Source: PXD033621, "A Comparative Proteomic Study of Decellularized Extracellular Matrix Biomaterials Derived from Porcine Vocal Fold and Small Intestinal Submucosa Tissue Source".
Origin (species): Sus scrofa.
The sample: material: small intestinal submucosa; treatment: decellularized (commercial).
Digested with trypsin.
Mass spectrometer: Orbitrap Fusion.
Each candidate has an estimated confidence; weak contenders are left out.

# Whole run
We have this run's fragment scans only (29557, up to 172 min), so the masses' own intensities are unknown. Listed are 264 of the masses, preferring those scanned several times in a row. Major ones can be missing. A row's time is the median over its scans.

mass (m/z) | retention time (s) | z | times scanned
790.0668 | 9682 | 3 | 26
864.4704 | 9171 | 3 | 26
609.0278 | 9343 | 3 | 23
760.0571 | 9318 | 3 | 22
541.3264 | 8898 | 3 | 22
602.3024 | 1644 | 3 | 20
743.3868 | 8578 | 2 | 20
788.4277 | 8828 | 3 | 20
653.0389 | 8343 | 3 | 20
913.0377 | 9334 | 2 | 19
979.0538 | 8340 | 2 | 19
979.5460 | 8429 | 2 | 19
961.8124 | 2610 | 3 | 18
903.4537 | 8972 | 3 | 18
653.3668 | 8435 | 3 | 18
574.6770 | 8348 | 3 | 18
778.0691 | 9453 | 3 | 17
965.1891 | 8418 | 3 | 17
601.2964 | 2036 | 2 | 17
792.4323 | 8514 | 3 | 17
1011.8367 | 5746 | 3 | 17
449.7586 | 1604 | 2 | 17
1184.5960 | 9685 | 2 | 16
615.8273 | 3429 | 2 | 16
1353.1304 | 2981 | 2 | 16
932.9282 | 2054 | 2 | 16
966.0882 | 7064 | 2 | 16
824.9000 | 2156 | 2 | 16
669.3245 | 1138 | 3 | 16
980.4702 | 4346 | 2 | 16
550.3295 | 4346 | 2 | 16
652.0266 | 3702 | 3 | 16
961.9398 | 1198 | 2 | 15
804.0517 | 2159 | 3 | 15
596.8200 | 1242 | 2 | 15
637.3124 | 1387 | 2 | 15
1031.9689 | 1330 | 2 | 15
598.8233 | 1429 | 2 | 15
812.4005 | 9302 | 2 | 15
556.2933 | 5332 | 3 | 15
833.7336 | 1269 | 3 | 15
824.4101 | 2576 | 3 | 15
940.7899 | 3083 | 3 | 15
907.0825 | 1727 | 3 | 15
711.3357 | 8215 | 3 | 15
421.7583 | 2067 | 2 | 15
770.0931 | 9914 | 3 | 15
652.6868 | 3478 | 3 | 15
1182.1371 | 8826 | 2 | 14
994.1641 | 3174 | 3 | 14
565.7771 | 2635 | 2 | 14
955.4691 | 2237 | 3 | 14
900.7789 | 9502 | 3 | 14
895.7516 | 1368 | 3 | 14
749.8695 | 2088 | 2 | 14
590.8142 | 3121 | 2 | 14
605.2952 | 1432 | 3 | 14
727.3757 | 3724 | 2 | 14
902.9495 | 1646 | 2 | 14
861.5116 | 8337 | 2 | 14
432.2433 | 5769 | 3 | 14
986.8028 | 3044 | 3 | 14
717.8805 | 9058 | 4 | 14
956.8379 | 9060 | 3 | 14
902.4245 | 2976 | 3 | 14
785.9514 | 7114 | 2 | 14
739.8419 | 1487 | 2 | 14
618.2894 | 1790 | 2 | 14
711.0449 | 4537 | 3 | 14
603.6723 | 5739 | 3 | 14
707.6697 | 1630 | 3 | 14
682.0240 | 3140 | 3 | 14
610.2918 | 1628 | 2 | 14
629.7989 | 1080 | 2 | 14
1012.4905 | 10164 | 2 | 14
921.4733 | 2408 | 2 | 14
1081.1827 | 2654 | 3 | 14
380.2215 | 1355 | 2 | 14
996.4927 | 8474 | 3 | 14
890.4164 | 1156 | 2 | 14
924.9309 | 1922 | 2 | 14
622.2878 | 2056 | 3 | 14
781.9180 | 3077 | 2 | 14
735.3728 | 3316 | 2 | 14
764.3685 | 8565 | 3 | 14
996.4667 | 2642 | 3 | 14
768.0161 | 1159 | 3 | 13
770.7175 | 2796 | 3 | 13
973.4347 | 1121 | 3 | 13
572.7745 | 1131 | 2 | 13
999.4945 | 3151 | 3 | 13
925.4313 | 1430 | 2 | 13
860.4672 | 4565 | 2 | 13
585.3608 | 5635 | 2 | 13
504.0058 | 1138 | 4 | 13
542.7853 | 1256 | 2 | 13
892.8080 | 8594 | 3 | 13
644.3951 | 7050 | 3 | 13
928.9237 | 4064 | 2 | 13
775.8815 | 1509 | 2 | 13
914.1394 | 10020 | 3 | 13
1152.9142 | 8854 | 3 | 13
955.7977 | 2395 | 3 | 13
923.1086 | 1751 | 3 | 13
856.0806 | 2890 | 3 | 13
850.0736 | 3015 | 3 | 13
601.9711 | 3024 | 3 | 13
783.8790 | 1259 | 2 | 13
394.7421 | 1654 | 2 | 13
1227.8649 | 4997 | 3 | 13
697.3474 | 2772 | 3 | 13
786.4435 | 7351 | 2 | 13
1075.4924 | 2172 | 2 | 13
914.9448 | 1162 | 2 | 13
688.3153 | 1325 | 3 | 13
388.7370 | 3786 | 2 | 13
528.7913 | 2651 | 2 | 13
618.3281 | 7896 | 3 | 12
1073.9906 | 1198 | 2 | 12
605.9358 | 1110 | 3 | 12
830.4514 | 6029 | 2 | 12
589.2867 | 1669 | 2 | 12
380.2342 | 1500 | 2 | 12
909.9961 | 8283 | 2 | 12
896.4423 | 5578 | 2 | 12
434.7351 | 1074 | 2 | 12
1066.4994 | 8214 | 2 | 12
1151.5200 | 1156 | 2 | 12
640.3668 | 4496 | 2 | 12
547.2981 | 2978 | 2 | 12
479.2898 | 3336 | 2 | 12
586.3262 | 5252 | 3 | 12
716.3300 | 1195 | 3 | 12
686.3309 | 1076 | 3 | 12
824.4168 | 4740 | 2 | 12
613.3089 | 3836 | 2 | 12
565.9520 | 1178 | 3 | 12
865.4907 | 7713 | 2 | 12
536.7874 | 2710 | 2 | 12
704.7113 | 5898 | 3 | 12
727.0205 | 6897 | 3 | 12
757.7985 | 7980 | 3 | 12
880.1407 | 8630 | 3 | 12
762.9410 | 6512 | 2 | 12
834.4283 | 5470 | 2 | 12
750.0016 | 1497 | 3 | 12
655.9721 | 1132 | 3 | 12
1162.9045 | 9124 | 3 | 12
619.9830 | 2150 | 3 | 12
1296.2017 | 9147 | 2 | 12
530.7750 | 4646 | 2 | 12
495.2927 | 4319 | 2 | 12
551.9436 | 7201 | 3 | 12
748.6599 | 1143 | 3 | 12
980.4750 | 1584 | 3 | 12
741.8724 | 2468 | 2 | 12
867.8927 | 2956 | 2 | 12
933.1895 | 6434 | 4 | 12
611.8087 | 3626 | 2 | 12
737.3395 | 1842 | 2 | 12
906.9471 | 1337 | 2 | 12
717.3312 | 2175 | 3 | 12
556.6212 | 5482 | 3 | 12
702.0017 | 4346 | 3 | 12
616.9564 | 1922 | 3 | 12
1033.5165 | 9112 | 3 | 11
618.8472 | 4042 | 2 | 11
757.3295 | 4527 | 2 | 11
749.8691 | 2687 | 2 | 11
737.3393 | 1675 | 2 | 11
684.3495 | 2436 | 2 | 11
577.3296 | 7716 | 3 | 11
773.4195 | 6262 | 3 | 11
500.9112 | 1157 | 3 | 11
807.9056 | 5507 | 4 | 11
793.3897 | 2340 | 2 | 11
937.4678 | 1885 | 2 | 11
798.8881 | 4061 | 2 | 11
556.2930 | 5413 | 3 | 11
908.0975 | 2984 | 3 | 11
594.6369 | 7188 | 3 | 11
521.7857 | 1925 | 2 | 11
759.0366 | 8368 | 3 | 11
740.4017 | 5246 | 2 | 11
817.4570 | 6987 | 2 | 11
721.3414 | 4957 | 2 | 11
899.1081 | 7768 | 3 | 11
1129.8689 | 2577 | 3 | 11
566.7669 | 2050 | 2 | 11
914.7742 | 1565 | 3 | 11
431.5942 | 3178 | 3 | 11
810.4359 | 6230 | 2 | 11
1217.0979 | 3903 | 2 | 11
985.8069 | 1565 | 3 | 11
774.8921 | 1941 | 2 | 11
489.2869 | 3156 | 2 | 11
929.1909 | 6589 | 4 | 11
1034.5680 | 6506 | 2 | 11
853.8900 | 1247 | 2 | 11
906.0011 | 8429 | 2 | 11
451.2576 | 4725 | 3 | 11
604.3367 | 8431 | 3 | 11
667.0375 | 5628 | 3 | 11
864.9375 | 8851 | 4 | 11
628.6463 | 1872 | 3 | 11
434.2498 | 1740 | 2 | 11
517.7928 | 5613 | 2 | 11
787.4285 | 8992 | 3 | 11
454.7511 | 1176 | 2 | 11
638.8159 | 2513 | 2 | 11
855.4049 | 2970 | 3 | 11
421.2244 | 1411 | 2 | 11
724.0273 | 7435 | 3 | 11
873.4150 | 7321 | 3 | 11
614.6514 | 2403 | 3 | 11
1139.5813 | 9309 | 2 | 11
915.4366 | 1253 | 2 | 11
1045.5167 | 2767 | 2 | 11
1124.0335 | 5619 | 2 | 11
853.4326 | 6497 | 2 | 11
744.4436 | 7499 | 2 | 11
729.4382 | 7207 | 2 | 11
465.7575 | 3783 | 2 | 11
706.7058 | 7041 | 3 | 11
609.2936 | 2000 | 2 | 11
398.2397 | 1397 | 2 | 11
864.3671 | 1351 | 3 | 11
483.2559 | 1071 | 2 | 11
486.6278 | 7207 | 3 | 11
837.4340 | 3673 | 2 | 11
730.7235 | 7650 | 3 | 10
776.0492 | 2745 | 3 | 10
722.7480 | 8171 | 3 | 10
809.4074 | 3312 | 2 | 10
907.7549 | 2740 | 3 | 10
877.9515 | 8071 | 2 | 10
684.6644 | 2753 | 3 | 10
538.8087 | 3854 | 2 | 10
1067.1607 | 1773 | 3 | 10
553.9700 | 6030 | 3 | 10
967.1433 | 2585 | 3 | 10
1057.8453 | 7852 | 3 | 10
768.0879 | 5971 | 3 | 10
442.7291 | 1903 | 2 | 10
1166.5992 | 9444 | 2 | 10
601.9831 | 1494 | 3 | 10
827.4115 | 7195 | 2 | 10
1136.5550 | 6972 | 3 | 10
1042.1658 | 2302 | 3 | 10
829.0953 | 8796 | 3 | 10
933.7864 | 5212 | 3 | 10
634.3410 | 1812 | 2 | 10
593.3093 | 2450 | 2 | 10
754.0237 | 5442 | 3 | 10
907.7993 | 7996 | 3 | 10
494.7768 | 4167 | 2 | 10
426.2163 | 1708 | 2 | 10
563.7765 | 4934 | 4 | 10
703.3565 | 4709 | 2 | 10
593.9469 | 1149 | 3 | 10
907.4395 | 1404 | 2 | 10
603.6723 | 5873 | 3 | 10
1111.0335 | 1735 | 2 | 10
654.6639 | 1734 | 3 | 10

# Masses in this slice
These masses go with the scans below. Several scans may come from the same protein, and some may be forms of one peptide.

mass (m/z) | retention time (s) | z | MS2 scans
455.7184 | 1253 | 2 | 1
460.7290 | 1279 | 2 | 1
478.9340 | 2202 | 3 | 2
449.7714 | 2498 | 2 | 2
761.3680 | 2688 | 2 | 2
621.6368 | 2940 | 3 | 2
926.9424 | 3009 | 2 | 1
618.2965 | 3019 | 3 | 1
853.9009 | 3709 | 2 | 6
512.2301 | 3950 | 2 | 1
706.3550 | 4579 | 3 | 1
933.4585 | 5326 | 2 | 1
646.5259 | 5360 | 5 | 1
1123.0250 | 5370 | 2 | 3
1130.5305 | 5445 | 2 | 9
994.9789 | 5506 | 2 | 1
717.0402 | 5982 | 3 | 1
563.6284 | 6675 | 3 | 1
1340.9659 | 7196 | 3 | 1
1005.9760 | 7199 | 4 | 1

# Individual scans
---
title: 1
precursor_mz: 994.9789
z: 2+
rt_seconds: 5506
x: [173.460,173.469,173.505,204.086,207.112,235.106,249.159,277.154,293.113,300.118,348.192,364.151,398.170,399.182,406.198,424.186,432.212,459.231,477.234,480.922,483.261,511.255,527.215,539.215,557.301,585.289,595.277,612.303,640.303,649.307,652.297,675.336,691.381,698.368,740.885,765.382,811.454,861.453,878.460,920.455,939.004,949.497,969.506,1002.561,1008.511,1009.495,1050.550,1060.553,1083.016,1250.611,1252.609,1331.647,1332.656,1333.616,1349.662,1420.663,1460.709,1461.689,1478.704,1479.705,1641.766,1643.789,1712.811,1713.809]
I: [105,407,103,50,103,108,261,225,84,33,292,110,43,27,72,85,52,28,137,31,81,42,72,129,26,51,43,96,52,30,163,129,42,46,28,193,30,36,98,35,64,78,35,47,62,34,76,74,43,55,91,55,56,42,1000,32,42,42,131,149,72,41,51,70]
Best candidate: LYAYEPSDTALLLDNM(+31.99)K
Match confidence: probable
Protein: Anterior gradient 2, protein disulphide isomerase family member (AGR2, A0A8W4FA10)
Peak annotations:
  1349.662 y12
  348.192 b3
  249.159 a2
  277.154 b2
  765.382 y6
  652.297 y5
  1479.705 y13 isotope
  1478.704 y13
  539.215 y4
  675.336 y12 2+
  364.151 AYE internal
  235.106 YA internal
  207.112 YA-CO internal
  878.460 y7
  612.303 a5
  1252.609 y11
  424.186 y3
  293.113 YE internal
  483.261 a4
  949.497 y8
  1050.550 y9
  1641.766 y14
  527.215 YAYE internal
  1713.809 y15 isotope
  1332.656 y12-H2O isotope
  1331.647 y12-H2O
  640.303 b5
  585.289 PSDTAL internal
  1712.811 y15
  398.170 YAY internal
  511.255 b4
  1461.689 y13-NH3
  300.118 PSD internal

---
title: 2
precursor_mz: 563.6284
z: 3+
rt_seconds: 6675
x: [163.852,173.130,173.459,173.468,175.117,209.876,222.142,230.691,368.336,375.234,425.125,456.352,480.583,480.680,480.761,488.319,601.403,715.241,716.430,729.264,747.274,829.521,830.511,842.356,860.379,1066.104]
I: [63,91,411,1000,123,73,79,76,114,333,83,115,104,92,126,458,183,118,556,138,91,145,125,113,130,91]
Best candidate: GAGTDEDTLIDIIVTR
Match confidence: probable
Protein: Annexin (ANXA13, A0A8D1KGY7)
Peak annotations:
  716.430 y6
  488.319 y4
  375.234 y3
  601.403 y5
  829.521 y7
  729.264 b8-H2O
  860.379 b9
  175.117 y1
  842.356 b9-H2O
  747.274 b8

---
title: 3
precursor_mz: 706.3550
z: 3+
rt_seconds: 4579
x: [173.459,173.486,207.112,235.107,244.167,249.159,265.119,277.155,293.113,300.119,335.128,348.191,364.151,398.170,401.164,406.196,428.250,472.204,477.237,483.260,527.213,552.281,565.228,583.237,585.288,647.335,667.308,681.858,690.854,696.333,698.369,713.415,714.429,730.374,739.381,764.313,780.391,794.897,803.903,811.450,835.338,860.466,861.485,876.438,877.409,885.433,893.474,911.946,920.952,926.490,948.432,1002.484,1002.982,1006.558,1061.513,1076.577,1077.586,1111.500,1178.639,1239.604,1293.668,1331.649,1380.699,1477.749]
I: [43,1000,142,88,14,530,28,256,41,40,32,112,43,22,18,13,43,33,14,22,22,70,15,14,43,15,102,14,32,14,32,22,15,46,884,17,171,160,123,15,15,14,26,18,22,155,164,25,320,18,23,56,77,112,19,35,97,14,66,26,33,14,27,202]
Compared with scan 1, this peptide measures about 128.10 Da heavier. Shared peaks include scan 1's b2 and b3. Moved by the same mass: scan 1's y3 to 552.281 (y4 here), y4 to 667.308 (y5 here), y5 to 780.391 (y6 here), y6 to 893.474 (y7 here), y7 to 1006.558 (y8 here).
Best candidate: LYAYEPSDTALLLDNM(+31.99)KK
Match confidence: probable
Protein: Anterior gradient 2, protein disulphide isomerase family member (AGR2, A0A8W4FA10)
Peak annotations:
  739.381 y13 2+
  249.159 a2
  920.952 y16 2+
  277.155 b2
  1477.749 y13
  780.391 y6
  893.474 y7
  794.897 y14-H2O 2+
  885.433 y15 2+
  207.112 YA-CO internal
  803.903 y14 2+
  1006.558 y8
  348.191 b3
  667.308 y5
  1077.586 y9
  235.107 YA internal
  1002.982 y17 2+ isotope
  552.281 y4
  1178.639 y10
  1002.484 y17 2+
  730.374 y13-H2O 2+
  585.288 PSDTAL internal
  364.151 AYE internal
  293.113 YE internal
  300.119 PSD internal
  472.204 PSDTA internal
  1293.668 y11
  690.854 y12 2+
  265.119 YE-CO internal
  1380.699 y12
  911.946 y16-H2O 2+
  527.213 YAYE internal
  398.170 YAY internal
  401.164 PSDT internal
  647.335 y11 2+
  1111.500 b10

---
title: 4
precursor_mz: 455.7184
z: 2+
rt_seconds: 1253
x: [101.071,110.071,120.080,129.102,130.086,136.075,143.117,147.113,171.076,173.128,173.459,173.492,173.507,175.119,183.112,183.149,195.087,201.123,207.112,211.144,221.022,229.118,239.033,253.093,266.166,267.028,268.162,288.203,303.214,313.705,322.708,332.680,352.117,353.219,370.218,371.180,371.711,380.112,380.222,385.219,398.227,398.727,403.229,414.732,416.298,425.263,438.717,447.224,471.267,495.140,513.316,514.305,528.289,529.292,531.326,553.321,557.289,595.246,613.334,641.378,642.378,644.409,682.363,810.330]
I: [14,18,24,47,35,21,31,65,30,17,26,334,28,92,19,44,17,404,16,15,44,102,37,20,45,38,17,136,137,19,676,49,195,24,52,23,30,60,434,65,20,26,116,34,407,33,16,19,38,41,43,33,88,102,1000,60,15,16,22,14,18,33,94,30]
Best candidate: C(+47.98)DIDIRK
Match confidence: probable
Protein: Actin, alpha skeletal muscle (ACTA1, P68137)
Peak annotations:
  531.326 y4
  322.708 y5 2+
  380.222 y6 2+
  416.298 y3
  201.123 DI-CO internal
  352.117 a3
  303.214 y2
  229.118 DI internal
  385.219 DIR internal
  147.113 y1
  380.112 b3
  129.102 y1-H2O
  266.166 y4 2+
  513.316 y4-H2O
  495.140 b4
  267.028 b2
  239.033 a2
  130.086 y1-NH3
  644.409 y5
  371.711 y6-NH3 2+
  313.705 y5-H2O 2+

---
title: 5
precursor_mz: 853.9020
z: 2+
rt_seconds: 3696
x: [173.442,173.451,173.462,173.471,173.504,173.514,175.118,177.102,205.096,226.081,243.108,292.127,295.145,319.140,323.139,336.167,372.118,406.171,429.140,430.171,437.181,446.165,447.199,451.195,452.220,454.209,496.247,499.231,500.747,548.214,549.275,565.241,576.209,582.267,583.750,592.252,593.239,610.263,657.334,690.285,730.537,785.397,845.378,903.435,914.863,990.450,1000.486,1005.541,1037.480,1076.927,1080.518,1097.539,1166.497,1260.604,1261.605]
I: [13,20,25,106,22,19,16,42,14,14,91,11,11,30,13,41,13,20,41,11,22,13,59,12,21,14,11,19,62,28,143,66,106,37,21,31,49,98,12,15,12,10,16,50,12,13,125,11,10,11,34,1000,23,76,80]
Best candidate: GFNQYPPPTLANAC(+58.01)R
Match confidence: confident
Protein: Collagen alpha-5(VI) chain (COL6A5, A0A8D1H7U8)
Peak annotations:
  1097.539 y10
  549.275 y10 2+
  1000.486 y9
  610.263 b5
  243.108 NQ internal
  1261.605 y11 isotope
  1260.604 y11
  500.747 y9 2+
  447.199 b4
  903.435 y8
  593.239 b5-NH3
  177.102 a2
  582.267 a5
  1080.518 y10-NH3
  592.252 y5
  319.140 b3
  452.220 y8 2+
  406.171 NQY internal
  175.118 y1
  690.285 b6-NH3
  205.096 b2
  430.171 b4-NH3
  292.127 QY internal

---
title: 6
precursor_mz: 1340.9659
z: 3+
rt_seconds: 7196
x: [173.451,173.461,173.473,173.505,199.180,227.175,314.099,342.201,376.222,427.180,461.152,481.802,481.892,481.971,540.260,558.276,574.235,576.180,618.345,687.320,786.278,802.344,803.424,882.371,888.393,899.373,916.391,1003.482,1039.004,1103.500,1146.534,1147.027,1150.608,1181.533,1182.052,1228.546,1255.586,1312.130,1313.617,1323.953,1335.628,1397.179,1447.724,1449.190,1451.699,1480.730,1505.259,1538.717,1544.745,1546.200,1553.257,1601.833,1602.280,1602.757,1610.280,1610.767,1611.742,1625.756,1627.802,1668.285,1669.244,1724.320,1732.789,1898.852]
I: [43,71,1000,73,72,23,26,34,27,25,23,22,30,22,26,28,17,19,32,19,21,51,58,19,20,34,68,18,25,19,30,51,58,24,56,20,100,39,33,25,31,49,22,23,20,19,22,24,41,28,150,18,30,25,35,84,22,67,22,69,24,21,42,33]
Best candidate: LIDSEEDNPNTGLLFASEAHEISSGEDSFLGQELSAAK
Match confidence: confident
Protein: Collagen alpha-5(VI) chain (COL6A5, A0A8D1H7U8)
Peak annotations:
  1553.257 y30 2+
  1255.586 y24 2+
  199.180 a2
  916.391 b8
  1625.756 y16
  1150.608 y11
  803.424 y8
  1182.052 y23 2+
  802.344 b7
  1147.027 y22 2+ isotope
  1397.179 y27 2+
  1544.745 y30-NH3 2+
  1312.130 y25 2+
  1610.280 y31 2+
  342.201 b3
  618.345 y6
  1146.534 y22 2+
  558.276 b5
  376.222 y4
  540.260 b5-H2O
  1538.717 y15
  461.152 DSEE internal
  227.175 b2
  888.393 a8
  1451.699 y14
  687.320 b6

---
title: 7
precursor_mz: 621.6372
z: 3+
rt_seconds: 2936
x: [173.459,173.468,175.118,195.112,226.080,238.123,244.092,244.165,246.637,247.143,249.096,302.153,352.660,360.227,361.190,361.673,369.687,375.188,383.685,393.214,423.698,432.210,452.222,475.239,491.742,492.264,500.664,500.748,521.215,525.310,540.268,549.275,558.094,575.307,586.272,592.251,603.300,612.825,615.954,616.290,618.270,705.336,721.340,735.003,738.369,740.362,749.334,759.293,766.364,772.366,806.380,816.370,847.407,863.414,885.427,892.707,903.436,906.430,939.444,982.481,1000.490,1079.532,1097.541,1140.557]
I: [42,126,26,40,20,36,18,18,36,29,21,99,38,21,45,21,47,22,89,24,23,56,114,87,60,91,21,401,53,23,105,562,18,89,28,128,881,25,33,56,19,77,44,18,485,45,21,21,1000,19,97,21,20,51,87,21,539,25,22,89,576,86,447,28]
Relative to scan 5, this peptide measures about 156.10 Da heavier. Recurring here: scan 5's y1, y5, y8, y8 2+, y9, y9 2+, y10 and y10 2+. Moved by the same mass: scan 5's b3 to 475.239 (b4 here), b4 to 603.300 (b5 here), b5 to 766.364 (b6 here).
Best candidate: RGFNQYPPPTLANAC(+58.01)R
Match confidence: confident
Protein: Collagen alpha-5(VI) chain (COL6A5, A0A8D1H7U8)
Peak annotations:
  766.364 b6
  603.300 b5
  1000.490 y9
  549.275 y10 2+
  903.436 y8
  738.369 a6
  1097.541 y10
  500.748 y9 2+
  592.251 y5
  452.222 y8 2+
  540.268 y10-H2O 2+
  302.153 b5 2+
  806.380 y7
  575.307 a5
  383.685 b6 2+
  982.481 y9-H2O
  885.427 y8-H2O
  475.239 b4
  1079.532 y10-H2O
  705.336 y6
  491.742 y9-H2O 2+
  432.210 b7 2+
  521.215 y4
  863.414 b7
  195.112 PP internal
  238.123 b4 2+
  1140.557 b10-H2O
  586.272 b5-NH3
  175.118 y1
  393.214 PPPT internal
  423.698 b7-NH3 2+
  749.334 b6-NH3

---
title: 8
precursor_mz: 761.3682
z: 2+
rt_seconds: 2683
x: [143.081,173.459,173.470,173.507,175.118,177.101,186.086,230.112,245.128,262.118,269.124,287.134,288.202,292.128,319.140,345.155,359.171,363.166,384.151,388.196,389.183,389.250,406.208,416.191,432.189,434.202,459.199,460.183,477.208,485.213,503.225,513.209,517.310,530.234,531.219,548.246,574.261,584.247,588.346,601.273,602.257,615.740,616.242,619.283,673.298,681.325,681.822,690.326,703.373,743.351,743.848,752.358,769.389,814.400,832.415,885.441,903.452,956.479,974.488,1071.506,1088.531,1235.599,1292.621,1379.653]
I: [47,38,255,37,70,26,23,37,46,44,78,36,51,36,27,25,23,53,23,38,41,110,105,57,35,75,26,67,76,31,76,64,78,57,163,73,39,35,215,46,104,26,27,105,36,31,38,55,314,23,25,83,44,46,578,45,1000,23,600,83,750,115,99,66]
Best candidate: AASGFNAAEDAQTLR
Match confidence: confident
Protein: Annexin A4 (ANXA4, P08132)
Peak annotations:
  903.452 y8
  1088.531 y10
  974.488 y9
  832.415 y7
  703.373 y6
  588.346 y5
  531.219 b6-NH3
  1235.599 y11
  389.250 y3
  406.208 a5
  619.283 b7
  602.257 b7-NH3
  1292.621 y12
  752.358 parent-H2O 2+
  1071.506 y10-NH3
  517.310 y4
  269.124 b4-H2O
  434.202 b5
  548.246 b6
  175.118 y1
  1379.653 y13
  416.191 b5-H2O
  530.234 b6-H2O
  690.326 b8
  363.166 ASGF internal
  288.202 y2
  143.081 b2
  601.273 b7-H2O
  814.400 y7-H2O
  885.441 y8-H2O
  262.118 FN internal
  681.822 y13-NH3 2+
  230.112 b3
  673.298 b8-NH3
  287.134 b4
  292.128 SGF internal
  681.325 y13-H2O 2+
  319.140 GFN internal
  186.086 NA internal
  956.479 y9-H2O

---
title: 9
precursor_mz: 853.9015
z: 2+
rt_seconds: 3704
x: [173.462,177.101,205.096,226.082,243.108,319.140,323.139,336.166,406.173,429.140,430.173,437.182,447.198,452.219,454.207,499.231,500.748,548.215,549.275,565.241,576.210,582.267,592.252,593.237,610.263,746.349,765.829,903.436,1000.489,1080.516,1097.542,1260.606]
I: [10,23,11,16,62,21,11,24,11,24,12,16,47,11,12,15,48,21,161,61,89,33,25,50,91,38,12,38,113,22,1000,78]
Same precursor as scan 5 and at about the same time. Shared peaks include that scan's y5, y8, y8 2+, y9, y9 2+, y10, y10 2+ and y11.
Best candidate: GFNQYPPPTLANAC(+58.01)R
Match confidence: confident
Protein: Collagen alpha-5(VI) chain (COL6A5, A0A8D1H7U8)
Peak annotations:
  1097.542 y10
  549.275 y10 2+
  1000.489 y9
  610.263 b5
  1260.606 y11
  243.108 NQ internal
  593.237 b5-NH3
  500.748 y9 2+
  447.198 b4
  903.436 y8
  582.267 a5
  592.252 y5
  177.101 a2
  1080.516 y10-NH3
  319.140 b3
  430.173 b4-NH3
  406.173 NQY internal
  205.096 b2
  452.219 y8 2+

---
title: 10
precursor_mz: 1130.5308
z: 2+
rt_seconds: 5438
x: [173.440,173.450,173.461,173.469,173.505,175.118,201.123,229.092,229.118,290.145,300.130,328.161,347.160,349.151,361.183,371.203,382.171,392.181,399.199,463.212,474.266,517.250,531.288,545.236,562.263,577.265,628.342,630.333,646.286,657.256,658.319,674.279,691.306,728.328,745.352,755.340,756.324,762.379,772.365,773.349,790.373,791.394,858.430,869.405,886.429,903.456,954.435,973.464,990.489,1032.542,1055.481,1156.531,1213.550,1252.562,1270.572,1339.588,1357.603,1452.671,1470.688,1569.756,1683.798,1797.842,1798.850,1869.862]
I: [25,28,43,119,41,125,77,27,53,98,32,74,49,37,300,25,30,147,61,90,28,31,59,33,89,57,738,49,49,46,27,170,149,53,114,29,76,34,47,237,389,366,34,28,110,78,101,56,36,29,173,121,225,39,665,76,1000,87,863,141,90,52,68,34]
Best candidate: DLYANNVLSGGTTM(+31.99)YPGIADR
Match confidence: probable
Protein: a variant or close relative of Actin, alpha skeletal muscle (ACTA1, P68137)
Peak annotations:
  1357.603 y13
  1470.688 y14
  628.342 y6
  1270.572 y12
  790.373 b7
  361.183 y3
  773.349 b7-NH3
  1213.550 y11
  1055.481 y9
  674.279 b6-NH3
  691.306 b6
  392.181 b3
  1569.756 y15
  175.118 y1
  1156.531 y10
  886.429 b8-NH3
  954.435 y8
  290.145 y2
  1683.798 y16
  1452.671 y14-H2O
  903.456 b8
  201.123 a2
  1339.588 y13-H2O
  328.161 NNV internal
  1798.850 y17 isotope
  399.199 ANNV internal
  531.288 y5
  577.265 b5
  973.464 b9-NH3
  229.118 b2
  1797.842 y17
  772.365 b7-H2O
  1252.562 y12-H2O
  349.151 YAN internal
  990.489 b9
  762.379 a7
  300.130 ANN internal
  474.266 y4
  229.092 NN internal

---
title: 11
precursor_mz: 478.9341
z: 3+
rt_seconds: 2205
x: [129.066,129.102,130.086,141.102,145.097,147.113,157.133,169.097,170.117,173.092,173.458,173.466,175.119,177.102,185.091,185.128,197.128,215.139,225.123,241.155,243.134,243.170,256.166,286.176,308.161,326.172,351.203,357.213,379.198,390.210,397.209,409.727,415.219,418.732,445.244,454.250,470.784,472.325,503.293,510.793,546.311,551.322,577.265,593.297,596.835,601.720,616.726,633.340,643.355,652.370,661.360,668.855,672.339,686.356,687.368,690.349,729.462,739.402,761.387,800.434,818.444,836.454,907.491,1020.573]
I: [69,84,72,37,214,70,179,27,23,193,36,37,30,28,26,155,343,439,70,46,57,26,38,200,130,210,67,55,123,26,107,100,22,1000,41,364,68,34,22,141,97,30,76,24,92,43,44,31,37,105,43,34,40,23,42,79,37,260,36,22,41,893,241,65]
Best candidate: EITALAPSTM(+31.99)KIK
Match confidence: likely
Other candidates: ELTALAPSTM(+31.99)KIK [unlikely]
Leucine and isoleucine cannot be told apart here.
Protein: Actin, alpha skeletal muscle (ACTA1, P68137) (or a close relative)
Peak annotations under the best match:
  418.732 y7 2+
  836.454 y7
  215.139 a2
  454.250 y8 2+
  739.402 y6
  907.491 y8
  145.097 TA-CO internal
  326.172 b3-H2O
  286.176 ITA internal
  173.092 TA internal
  157.133 AL-CO internal
  185.128 AL internal
  510.793 y9 2+
  397.209 b4-H2O
  652.370 y5
  409.727 y7-H2O 2+
  546.311 y10 2+
  596.835 y11 2+
  129.102 y1-H2O
  690.349 PSTM(+31.99)KI internal
  577.265 PSTM(+31.99)K internal
  130.086 y1-NH3
  147.113 y1
  225.123 b2-H2O
  1020.573 y9
  243.134 b2
  357.213 TALA internal
  445.244 y8-H2O 2+
  818.444 y7-H2O
  256.166 ALA internal
  141.102 AP-CO internal
  551.322 y4
  169.097 AP internal
  185.091 PS internal
  243.170 y2-NH3
  415.219 b4

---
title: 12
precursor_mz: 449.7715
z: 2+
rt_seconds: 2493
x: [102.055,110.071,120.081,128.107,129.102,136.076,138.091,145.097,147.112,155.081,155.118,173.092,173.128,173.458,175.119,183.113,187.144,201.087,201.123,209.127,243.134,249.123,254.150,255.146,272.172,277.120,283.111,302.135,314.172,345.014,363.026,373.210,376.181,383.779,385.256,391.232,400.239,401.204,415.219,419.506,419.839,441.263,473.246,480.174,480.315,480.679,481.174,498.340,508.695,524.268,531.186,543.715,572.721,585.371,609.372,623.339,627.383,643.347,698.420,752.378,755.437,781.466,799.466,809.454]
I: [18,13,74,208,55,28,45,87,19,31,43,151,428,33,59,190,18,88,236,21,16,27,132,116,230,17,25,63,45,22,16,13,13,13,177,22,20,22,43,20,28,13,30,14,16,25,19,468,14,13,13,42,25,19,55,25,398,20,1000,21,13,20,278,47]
Best candidate: VTAELIPR
Match confidence: confident
Protein: Prothrombin (F2, Q19AZ8)
Peak annotations:
  698.420 y6
  498.340 y4
  173.128 a2
  799.466 y7
  201.123 b2
  272.172 y2
  183.113 b2-H2O
  385.256 y3
  173.092 TA internal
  254.150 b3-H2O
  255.146 y2-NH3
  201.087 AE internal
  145.097 TA-CO internal
  302.135 TAE internal
  175.119 y1
  314.172 AEL internal
  415.219 TAEL internal
  155.081 TA-H2O internal
  391.232 y7-H2O 2+
  401.204 b4
  400.239 y7 2+
  102.055 imm(E)
  243.134 EL internal
  373.210 a4
  441.263 parent-NH3 2+

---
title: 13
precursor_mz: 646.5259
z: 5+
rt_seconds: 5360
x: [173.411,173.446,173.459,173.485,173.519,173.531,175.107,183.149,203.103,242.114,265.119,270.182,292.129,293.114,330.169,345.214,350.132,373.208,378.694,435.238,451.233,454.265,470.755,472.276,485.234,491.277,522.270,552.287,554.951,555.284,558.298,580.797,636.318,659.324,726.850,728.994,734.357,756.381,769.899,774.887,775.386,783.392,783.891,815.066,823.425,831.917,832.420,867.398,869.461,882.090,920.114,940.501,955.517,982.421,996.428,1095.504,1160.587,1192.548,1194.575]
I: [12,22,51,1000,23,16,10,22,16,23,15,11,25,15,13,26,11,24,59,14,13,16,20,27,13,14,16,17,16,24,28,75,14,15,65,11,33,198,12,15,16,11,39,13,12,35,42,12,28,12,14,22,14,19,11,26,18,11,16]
Best candidate: TTGIVLDSGDGVTHNVPIYEGYALPHAIM(+31.99)R
Match confidence: probable
Protein: Actin, alpha skeletal muscle (ACTA1, P68137)
Peak annotations:
  756.381 y6
  580.797 y10 2+
  726.850 y12 2+
  378.694 y6 2+
  832.420 b17 2+
  783.891 b16 2+
  831.917 y14 2+
  734.357 b15 2+
  869.461 y7
  472.276 b5
  345.214 a4
  292.129 GYA internal
  555.284 y14 3+ isotope
  373.208 b4
  242.114 b3-H2O
  940.501 y8
  470.755 y8 2+
  1160.587 y10
  552.287 y9 2+
  203.103 b2
  775.386 b16-H2O 2+ isotope
  454.265 b5-H2O
  522.270 y4
  554.951 y14 3+
  659.324 y5
  774.887 b16-H2O 2+
  435.238 y7 2+
  636.318 y11-H2O 2+
  330.169 y5 2+
  451.233 y3
  882.090 y24 3+
  783.392 y13 2+
  350.132 YEG internal
  270.182 GIV internal
  175.107 a2

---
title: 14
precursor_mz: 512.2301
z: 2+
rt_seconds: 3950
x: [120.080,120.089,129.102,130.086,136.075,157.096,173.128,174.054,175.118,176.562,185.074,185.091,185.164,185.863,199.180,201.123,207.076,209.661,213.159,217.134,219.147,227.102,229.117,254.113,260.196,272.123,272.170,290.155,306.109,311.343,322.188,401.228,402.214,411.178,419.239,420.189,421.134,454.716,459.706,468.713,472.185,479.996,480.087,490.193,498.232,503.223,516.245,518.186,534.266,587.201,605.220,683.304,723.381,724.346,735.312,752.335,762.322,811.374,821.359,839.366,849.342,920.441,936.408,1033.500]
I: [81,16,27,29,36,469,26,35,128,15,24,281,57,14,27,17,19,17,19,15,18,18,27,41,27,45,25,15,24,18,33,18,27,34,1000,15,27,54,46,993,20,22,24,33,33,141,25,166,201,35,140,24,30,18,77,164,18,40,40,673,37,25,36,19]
Best candidate: SPSW(+31.99)DPFR
Match confidence: probable
Protein: Heat shock protein beta-1 (HSPB1, Q5S1U1)
Peak annotations:
  419.239 y3
  468.713 y7 2+
  839.366 y6
  157.096 a2
  185.091 b2
  534.266 y4
  518.186 PSW(+31.99)D internal
  752.335 y5
  503.223 parent-H2O 2+
  605.220 b5
  175.118 y1
  120.080 imm(F)
  735.312 y5-NH3
  459.706 y7-H2O 2+
  272.123 b3
  254.113 b3-H2O
  821.359 y6-H2O
  849.342 b7
  411.178 y6-H2O 2+
  490.193 b4
  322.188 y2
  402.214 y3-NH3
  421.134 SW(+31.99)D internal
  306.109 SW(+31.99) internal
  472.185 b4-H2O
  401.228 y3-H2O
  420.189 y6 2+

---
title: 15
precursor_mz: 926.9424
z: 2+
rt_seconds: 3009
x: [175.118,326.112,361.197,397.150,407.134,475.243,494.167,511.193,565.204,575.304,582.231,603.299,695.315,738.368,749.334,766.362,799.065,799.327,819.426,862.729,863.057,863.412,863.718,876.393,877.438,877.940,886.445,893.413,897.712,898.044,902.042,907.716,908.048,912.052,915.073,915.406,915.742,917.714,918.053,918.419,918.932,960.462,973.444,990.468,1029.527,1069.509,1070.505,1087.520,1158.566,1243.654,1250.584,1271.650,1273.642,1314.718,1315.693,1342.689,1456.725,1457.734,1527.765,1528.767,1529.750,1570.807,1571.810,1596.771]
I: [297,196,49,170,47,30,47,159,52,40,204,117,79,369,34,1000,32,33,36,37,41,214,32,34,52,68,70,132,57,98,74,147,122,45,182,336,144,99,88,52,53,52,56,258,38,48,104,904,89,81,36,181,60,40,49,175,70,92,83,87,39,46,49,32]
Compared with scan 7, the neutral mass is about 10.02 Da lighter. The peaks in common include that scan's b4, b5, b6, b7 and y1. Shifted by that mass: that scan's y4 to 511.193, y5 to 582.231, y6 to 695.315, y8 to 893.413, y9 to 990.468.
Best candidate: RGFNQYPPPTLANAC(+47.98)R
Match confidence: probable
Protein: Collagen alpha-5(VI) chain (COL6A5, A0A8D1H7U8)
Peak annotations:
  766.362 b6
  1087.520 y10
  738.368 a6
  175.118 y1
  990.468 y9
  863.412 b7
  582.231 y5
  326.112 y2
  1271.650 b11
  1342.689 b12
  397.150 y3
  511.193 y4
  893.413 y8
  603.299 b5
  1457.734 b13 isotope
  1158.566 b10
  1528.767 b14 isotope
  1527.765 b14
  1243.654 a11
  695.315 y6
  1456.725 b13
  973.444 y9-NH3
  918.419 parent-NH3 2+
  960.462 b8
  565.204 y5-NH3
  361.197 b3
  1069.509 y10-H2O
  494.167 y4-NH3
  575.304 a5
  1250.584 y11
  876.393 y8-NH3
  749.334 b6-NH3
  475.243 b4

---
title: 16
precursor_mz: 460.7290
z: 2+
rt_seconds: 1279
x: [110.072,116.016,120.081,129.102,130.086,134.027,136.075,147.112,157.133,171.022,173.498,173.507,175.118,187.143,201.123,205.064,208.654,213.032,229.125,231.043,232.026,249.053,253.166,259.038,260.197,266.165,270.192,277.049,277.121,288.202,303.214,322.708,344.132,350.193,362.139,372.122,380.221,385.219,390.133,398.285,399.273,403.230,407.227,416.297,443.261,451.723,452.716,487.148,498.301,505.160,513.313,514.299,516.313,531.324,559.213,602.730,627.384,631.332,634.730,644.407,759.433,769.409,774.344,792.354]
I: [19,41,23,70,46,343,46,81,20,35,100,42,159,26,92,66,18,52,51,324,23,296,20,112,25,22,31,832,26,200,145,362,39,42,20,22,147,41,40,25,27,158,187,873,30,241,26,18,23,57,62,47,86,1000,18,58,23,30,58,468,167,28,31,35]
Compared with scan 4, this peptide measures about 10.02 Da heavier. Recurring here: that scan's y1, y2, y3, y4, y4 2+, y5, y5 2+ and y6 2+. Moved by the same mass: scan 4's b2 to 277.049, b3 to 390.133, b4 to 505.160.
Best candidate: C(+58.01)DIDIRK
Match confidence: confident
Protein: Actin, alpha skeletal muscle (ACTA1, P68137)
Peak annotations:
  531.324 y4
  416.297 y3
  277.049 b2
  644.407 y5
  322.708 y5 2+
  134.027 a1
  249.053 a2
  451.723 parent-H2O 2+
  759.433 y6
  380.221 y6 2+
  303.214 y2
  259.038 b2-H2O
  147.112 y1
  129.102 y1-H2O
  513.313 y4-H2O
  505.160 b4
  514.299 y4-NH3
  130.086 y1-NH3
  385.219 DIR internal
  390.133 b3
  774.344 b6
  270.192 IR internal
  399.273 y3-NH3
  398.285 y3-H2O
  498.301 IDIR internal
  627.384 y5-NH3
  266.165 y4 2+
  372.122 b3-H2O
  362.139 a3
  487.148 b4-H2O

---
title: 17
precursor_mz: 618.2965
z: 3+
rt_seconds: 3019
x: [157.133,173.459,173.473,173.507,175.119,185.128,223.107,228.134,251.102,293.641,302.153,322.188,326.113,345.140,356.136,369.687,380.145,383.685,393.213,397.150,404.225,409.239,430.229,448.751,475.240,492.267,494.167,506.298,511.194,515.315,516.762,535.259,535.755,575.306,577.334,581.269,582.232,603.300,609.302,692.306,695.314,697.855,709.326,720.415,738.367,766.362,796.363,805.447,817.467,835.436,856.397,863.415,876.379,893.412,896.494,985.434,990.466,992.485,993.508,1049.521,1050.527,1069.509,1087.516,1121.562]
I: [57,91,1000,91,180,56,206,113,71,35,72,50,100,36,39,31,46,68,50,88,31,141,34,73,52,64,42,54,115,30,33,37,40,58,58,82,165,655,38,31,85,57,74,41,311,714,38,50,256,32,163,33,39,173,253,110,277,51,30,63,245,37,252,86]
The same neutral mass as scan 15, at another charge and at about the same time. Shared peaks include that scan's y2, y3, y4, y5, y6, y8, y9 and y10.
Best candidate: RGFNQYPPPTLANAC(+47.98)R
Match confidence: probable
Protein: Collagen alpha-5(VI) chain (COL6A5, A0A8D1H7U8)
Peak annotations:
  766.362 b6
  603.300 b5
  738.367 a6
  990.466 y9
  1087.516 y10
  175.119 y1
  893.412 y8
  582.232 y5
  511.194 y4
  326.113 y2
  397.150 y3
  695.314 y6
  302.153 b5 2+
  383.685 b6 2+
  577.334 PPPTLA internal
  575.306 a5
  157.133 LA-CO internal
  185.128 LA internal
  506.298 PPPTL internal
  475.240 b4
  393.213 PPPT internal
  494.167 y4-NH3
  535.755 y10-NH3 2+
  796.363 y7
  1069.509 y10-H2O
  535.259 y10-H2O 2+
  293.641 b5-NH3 2+
  863.415 b7

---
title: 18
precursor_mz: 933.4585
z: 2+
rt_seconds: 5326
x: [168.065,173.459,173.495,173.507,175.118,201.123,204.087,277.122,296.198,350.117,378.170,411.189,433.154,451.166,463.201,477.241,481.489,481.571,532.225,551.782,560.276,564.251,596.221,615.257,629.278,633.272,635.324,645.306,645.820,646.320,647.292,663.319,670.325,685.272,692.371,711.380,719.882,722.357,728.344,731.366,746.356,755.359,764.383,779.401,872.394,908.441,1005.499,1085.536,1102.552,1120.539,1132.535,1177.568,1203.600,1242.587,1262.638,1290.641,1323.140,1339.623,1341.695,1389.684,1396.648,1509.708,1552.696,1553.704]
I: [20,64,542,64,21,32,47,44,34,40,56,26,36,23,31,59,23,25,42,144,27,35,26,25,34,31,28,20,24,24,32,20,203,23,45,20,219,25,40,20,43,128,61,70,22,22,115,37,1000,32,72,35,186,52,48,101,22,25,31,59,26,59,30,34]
Best candidate: VTIM(+31.99)WTPPESPVTGYR
Match confidence: probable
Protein: Fibronectin (A0A8D1YVG8)
Peak annotations:
  1102.552 y10
  1203.600 y11
  551.782 y10 2+
  1005.499 y9
  779.401 y7
  1389.684 y12
  477.241 b4
  378.170 y3-NH3
  692.371 y6
  277.122 IM(+31.99) internal
  746.356 b6-H2O
  350.117 M(+31.99)W internal
  1085.536 y10-NH3
  433.154 M(+31.99)WT-H2O internal
  564.251 TIM(+31.99)W internal
  296.198 b3-H2O
  1553.704 y13 isotope
  201.123 b2
  463.201 IM(+31.99)W internal
  1552.696 y13
  635.324 a5
  411.189 PPES internal
  451.166 M(+31.99)WT internal
  908.441 y8
  175.118 y1
  645.306 b5-H2O
  663.319 b5

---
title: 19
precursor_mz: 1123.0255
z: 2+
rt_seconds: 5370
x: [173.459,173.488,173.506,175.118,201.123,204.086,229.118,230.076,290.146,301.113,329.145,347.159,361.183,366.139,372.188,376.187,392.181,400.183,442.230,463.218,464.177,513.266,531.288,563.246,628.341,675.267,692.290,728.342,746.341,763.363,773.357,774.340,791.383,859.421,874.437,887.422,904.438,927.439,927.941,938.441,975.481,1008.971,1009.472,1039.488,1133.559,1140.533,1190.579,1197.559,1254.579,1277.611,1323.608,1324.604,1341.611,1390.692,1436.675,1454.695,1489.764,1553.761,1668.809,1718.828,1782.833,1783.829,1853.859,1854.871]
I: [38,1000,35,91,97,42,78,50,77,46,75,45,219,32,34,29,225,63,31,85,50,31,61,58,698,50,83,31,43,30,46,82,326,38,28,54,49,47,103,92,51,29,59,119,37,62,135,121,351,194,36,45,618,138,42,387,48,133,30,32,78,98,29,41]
Relative to scan 10, the neutral mass is about 15.01 Da lighter. The peaks in common include scan 10's b2, b3, y1, y2, y3, y5 and y6. Shifted by that mass: that scan's y17 to 1782.833.
Best candidate: DLYANN(+0.98)VLSGGTTM(+15.99)YPGIADR
Match confidence: possible
Other candidates: DLYAN(+0.98)NVLSGGTTM(+15.99)YPGIADR [unlikely]
The peaks do not settle the modification site.
Protein: a variant or close relative of Actin, alpha skeletal muscle (ACTA1, P68137)
Peak annotations under the best match:
  628.341 y6
  1341.611 y13
  1454.695 y14
  1254.579 y12
  392.181 b3
  361.183 y3
  1277.611 y13-CH4SO
  1390.692 y14-CH4SO
  1190.579 y12-CH4SO
  1553.761 y15
  1197.559 y11
  1039.488 y9
  927.941 y18 2+ isotope
  1783.829 y17 isotope
  201.123 a2
  938.441 y8
  175.118 y1
  463.218 b4
  692.290 b6
  1782.833 y17
  229.118 b2
  290.146 y2
  329.145 NN(+0.98)V internal
  400.183 ANN(+0.98)V internal
  1140.533 y10
  531.288 y5
  1009.472 y19 2+ isotope
  887.422 b8-NH3
  464.177 YANN(+0.98) internal
  675.267 b6-NH3
  230.076 NN(+0.98) internal
  904.438 b8
  1489.764 y15-CH4SO
  927.439 y18 2+
  301.113 ANN(+0.98) internal
  1324.604 y13-H2O isotope
  1436.675 y14-H2O
  1854.871 y18 isotope
  1133.559 y11-CH4SO
  1323.608 y13-H2O
  1718.828 y17-CH4SO
  442.230 NN(+0.98)VL internal
  1853.859 y18
  1008.971 y19 2+
  874.437 y8-CH4SO

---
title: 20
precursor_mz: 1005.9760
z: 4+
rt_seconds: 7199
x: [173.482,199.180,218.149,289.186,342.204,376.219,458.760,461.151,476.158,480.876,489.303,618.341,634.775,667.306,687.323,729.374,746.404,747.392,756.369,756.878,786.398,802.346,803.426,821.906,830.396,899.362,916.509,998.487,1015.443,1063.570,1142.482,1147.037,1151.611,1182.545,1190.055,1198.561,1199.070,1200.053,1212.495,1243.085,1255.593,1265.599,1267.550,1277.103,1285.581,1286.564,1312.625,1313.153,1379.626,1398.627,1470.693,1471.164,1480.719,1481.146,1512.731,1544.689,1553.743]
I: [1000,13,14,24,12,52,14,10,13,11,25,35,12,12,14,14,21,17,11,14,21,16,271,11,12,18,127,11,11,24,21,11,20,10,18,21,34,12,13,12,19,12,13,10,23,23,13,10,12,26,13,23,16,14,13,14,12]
The same neutral mass as scan 6, at another charge and at about the same time. Recurring here: scan 6's b3, b6, b7, y4, y6, y8 and y24 2+.
Best candidate: LIDSEEDNPNTGLLFASEAHEISSGEDSFLGQELSAAK
Match confidence: probable
Protein: Collagen alpha-5(VI) chain (COL6A5, A0A8D1H7U8)
Peak annotations:
  803.426 y8
  916.509 y9
  376.219 y4
  618.341 y6
  1199.070 b22 2+ isotope
  1398.627 b13
  489.303 y5
  1063.570 y10
  289.186 y3
  1285.581 b24 2+
  1471.164 b28-NH3 2+
  786.398 y8-NH3
  1198.561 b22 2+
  746.404 y7
  1255.593 y24 2+
  899.362 b8-NH3
  1190.055 b22-NH3 2+
  802.346 b7
  1544.689 b29-NH3 2+
  729.374 y7-NH3
  218.149 y2
  687.323 b6
  458.760 y9 2+
  1267.550 b12-H2O
  199.180 a2
  342.204 b3
  1265.599 y36 3+
  1277.103 b24-NH3 2+
  461.151 DSEE internal

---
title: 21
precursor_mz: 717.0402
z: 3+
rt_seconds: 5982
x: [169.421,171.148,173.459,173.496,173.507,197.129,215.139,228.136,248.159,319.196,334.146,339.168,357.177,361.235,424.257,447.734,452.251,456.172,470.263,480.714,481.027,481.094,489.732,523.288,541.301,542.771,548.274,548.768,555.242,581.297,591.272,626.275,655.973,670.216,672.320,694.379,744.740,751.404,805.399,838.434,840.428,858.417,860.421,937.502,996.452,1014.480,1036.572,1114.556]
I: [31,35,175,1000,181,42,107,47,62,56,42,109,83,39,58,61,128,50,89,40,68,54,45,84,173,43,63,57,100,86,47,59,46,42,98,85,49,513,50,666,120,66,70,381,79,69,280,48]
Best candidate: EINLAPDSSSVVVSGLM(+31.99)VATK
Match confidence: probable
Protein: Fibronectin (A0A8D1YVG8)
Peak annotations:
  838.434 y8
  751.404 y7
  937.502 y9
  1036.572 y10
  541.301 b5
  452.251 b4-H2O
  840.428 y17 2+
  339.168 b3-H2O
  215.139 a2
  470.263 b4
  581.297 y5
  694.379 y6
  523.288 b5-H2O
  357.177 b3
  996.452 b10-H2O
  1014.480 b10
  248.159 y2
  319.196 y3
  228.136 IN internal
  334.146 GLM(+31.99) internal

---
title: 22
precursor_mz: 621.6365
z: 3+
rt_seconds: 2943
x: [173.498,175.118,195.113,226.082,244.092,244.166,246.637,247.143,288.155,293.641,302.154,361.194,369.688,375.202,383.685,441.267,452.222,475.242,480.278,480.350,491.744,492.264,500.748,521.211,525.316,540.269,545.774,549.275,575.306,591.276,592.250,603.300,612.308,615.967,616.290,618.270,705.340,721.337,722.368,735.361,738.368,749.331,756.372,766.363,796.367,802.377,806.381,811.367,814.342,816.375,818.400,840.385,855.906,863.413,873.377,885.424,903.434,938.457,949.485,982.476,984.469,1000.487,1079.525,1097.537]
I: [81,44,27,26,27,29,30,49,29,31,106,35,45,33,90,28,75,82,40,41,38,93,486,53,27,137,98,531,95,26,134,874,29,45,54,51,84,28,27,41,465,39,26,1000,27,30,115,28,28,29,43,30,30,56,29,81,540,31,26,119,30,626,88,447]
The same precursor as scan 7 and at about the same time. Shared peaks include that scan's y6, y7, y8, y8 2+, y9, y9 2+, y10 and y10 2+.
Best candidate: RGFNQYPPPTLANAC(+58.01)R
Match confidence: confident
Protein: Collagen alpha-5(VI) chain (COL6A5, A0A8D1H7U8)
Peak annotations:
  766.363 b6
  603.300 b5
  1000.487 y9
  903.434 y8
  549.275 y10 2+
  500.748 y9 2+
  738.368 a6
  1097.537 y10
  540.269 y10-H2O 2+
  592.250 y5
  982.476 y9-H2O
  806.381 y7
  302.154 b5 2+
  575.306 a5
  383.685 b6 2+
  1079.525 y10-H2O
  705.340 y6
  475.242 b4
  885.424 y8-H2O
  452.222 y8 2+
  863.413 b7
  521.211 y4
  615.967 parent-NH3 3+
  175.118 y1
  480.278 PPTLA internal
  749.331 b6-NH3
  491.744 y9-H2O 2+
  361.194 b3
  293.641 b5-NH3 2+
  816.375 y14-H2O 2+
  195.113 PP internal

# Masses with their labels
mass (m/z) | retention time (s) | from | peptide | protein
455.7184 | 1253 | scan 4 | C(+47.98)DIDIRK | ACTA1
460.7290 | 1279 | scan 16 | C(+58.01)DIDIRK | ACTA1
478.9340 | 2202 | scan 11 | EITALAPSTM(+31.99)KIK (I or L uncertain) | ACTA1 (or a close relative)
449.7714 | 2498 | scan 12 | VTAELIPR | F2
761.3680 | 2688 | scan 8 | AASGFNAAEDAQTLR | ANXA4
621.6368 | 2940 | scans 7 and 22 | RGFNQYPPPTLANAC(+58.01)R | COL6A5
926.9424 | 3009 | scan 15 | RGFNQYPPPTLANAC(+47.98)R | COL6A5
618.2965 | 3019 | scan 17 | RGFNQYPPPTLANAC(+47.98)R | COL6A5
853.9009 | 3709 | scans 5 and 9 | GFNQYPPPTLANAC(+58.01)R | COL6A5
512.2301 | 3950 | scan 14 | SPSW(+31.99)DPFR | HSPB1
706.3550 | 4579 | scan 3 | LYAYEPSDTALLLDNM(+31.99)KK | AGR2
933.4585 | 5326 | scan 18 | VTIM(+31.99)WTPPESPVTGYR | Fibronectin (A0A8D1YVG8)
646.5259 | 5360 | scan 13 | TTGIVLDSGDGVTHNVPIYEGYALPHAIM(+31.99)R | ACTA1
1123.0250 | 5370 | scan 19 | DLYANN(+0.98)VLSGGTTM(+15.99)YPGIADR (site uncertain) | a variant or close relative of ACTA1
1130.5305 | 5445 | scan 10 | DLYANNVLSGGTTM(+31.99)YPGIADR | a variant or close relative of ACTA1
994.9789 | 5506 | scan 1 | LYAYEPSDTALLLDNM(+31.99)K | AGR2
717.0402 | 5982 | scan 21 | EINLAPDSSSVVVSGLM(+31.99)VATK | Fibronectin (A0A8D1YVG8)
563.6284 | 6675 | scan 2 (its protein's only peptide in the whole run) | GAGTDEDTLIDIIVTR | ANXA13 (rests on one peptide)
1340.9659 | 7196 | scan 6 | LIDSEEDNPNTGLLFASEAHEISSGEDSFLGQELSAAK | COL6A5
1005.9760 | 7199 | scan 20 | LIDSEEDNPNTGLLFASEAHEISSGEDSFLGQELSAAK | COL6A5

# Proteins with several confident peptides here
- Scans 1 and 3: 2 peptides of Anterior gradient 2, protein disulphide isomerase family member (AGR2, A0A8W4FA10). These scans cover residues 149-166 of its 213 residues.
- Scans 4, 10, 11, 13, 16 and 19: 4 peptides of Actin, alpha skeletal muscle (ACTA1, P68137) or of its close relatives.
- Scans 5, 6, 7, 9, 15, 17, 20 and 22: 3 peptides of Collagen alpha-5(VI) chain (COL6A5, A0A8D1H7U8). These scans cover residues 2155-2208 of its 2593 residues.
- Scans 18 and 21: 2 peptides of Fibronectin (A0A8D1YVG8). These scans cover residues 924-939 and 1768-1788 of its 2339 residues.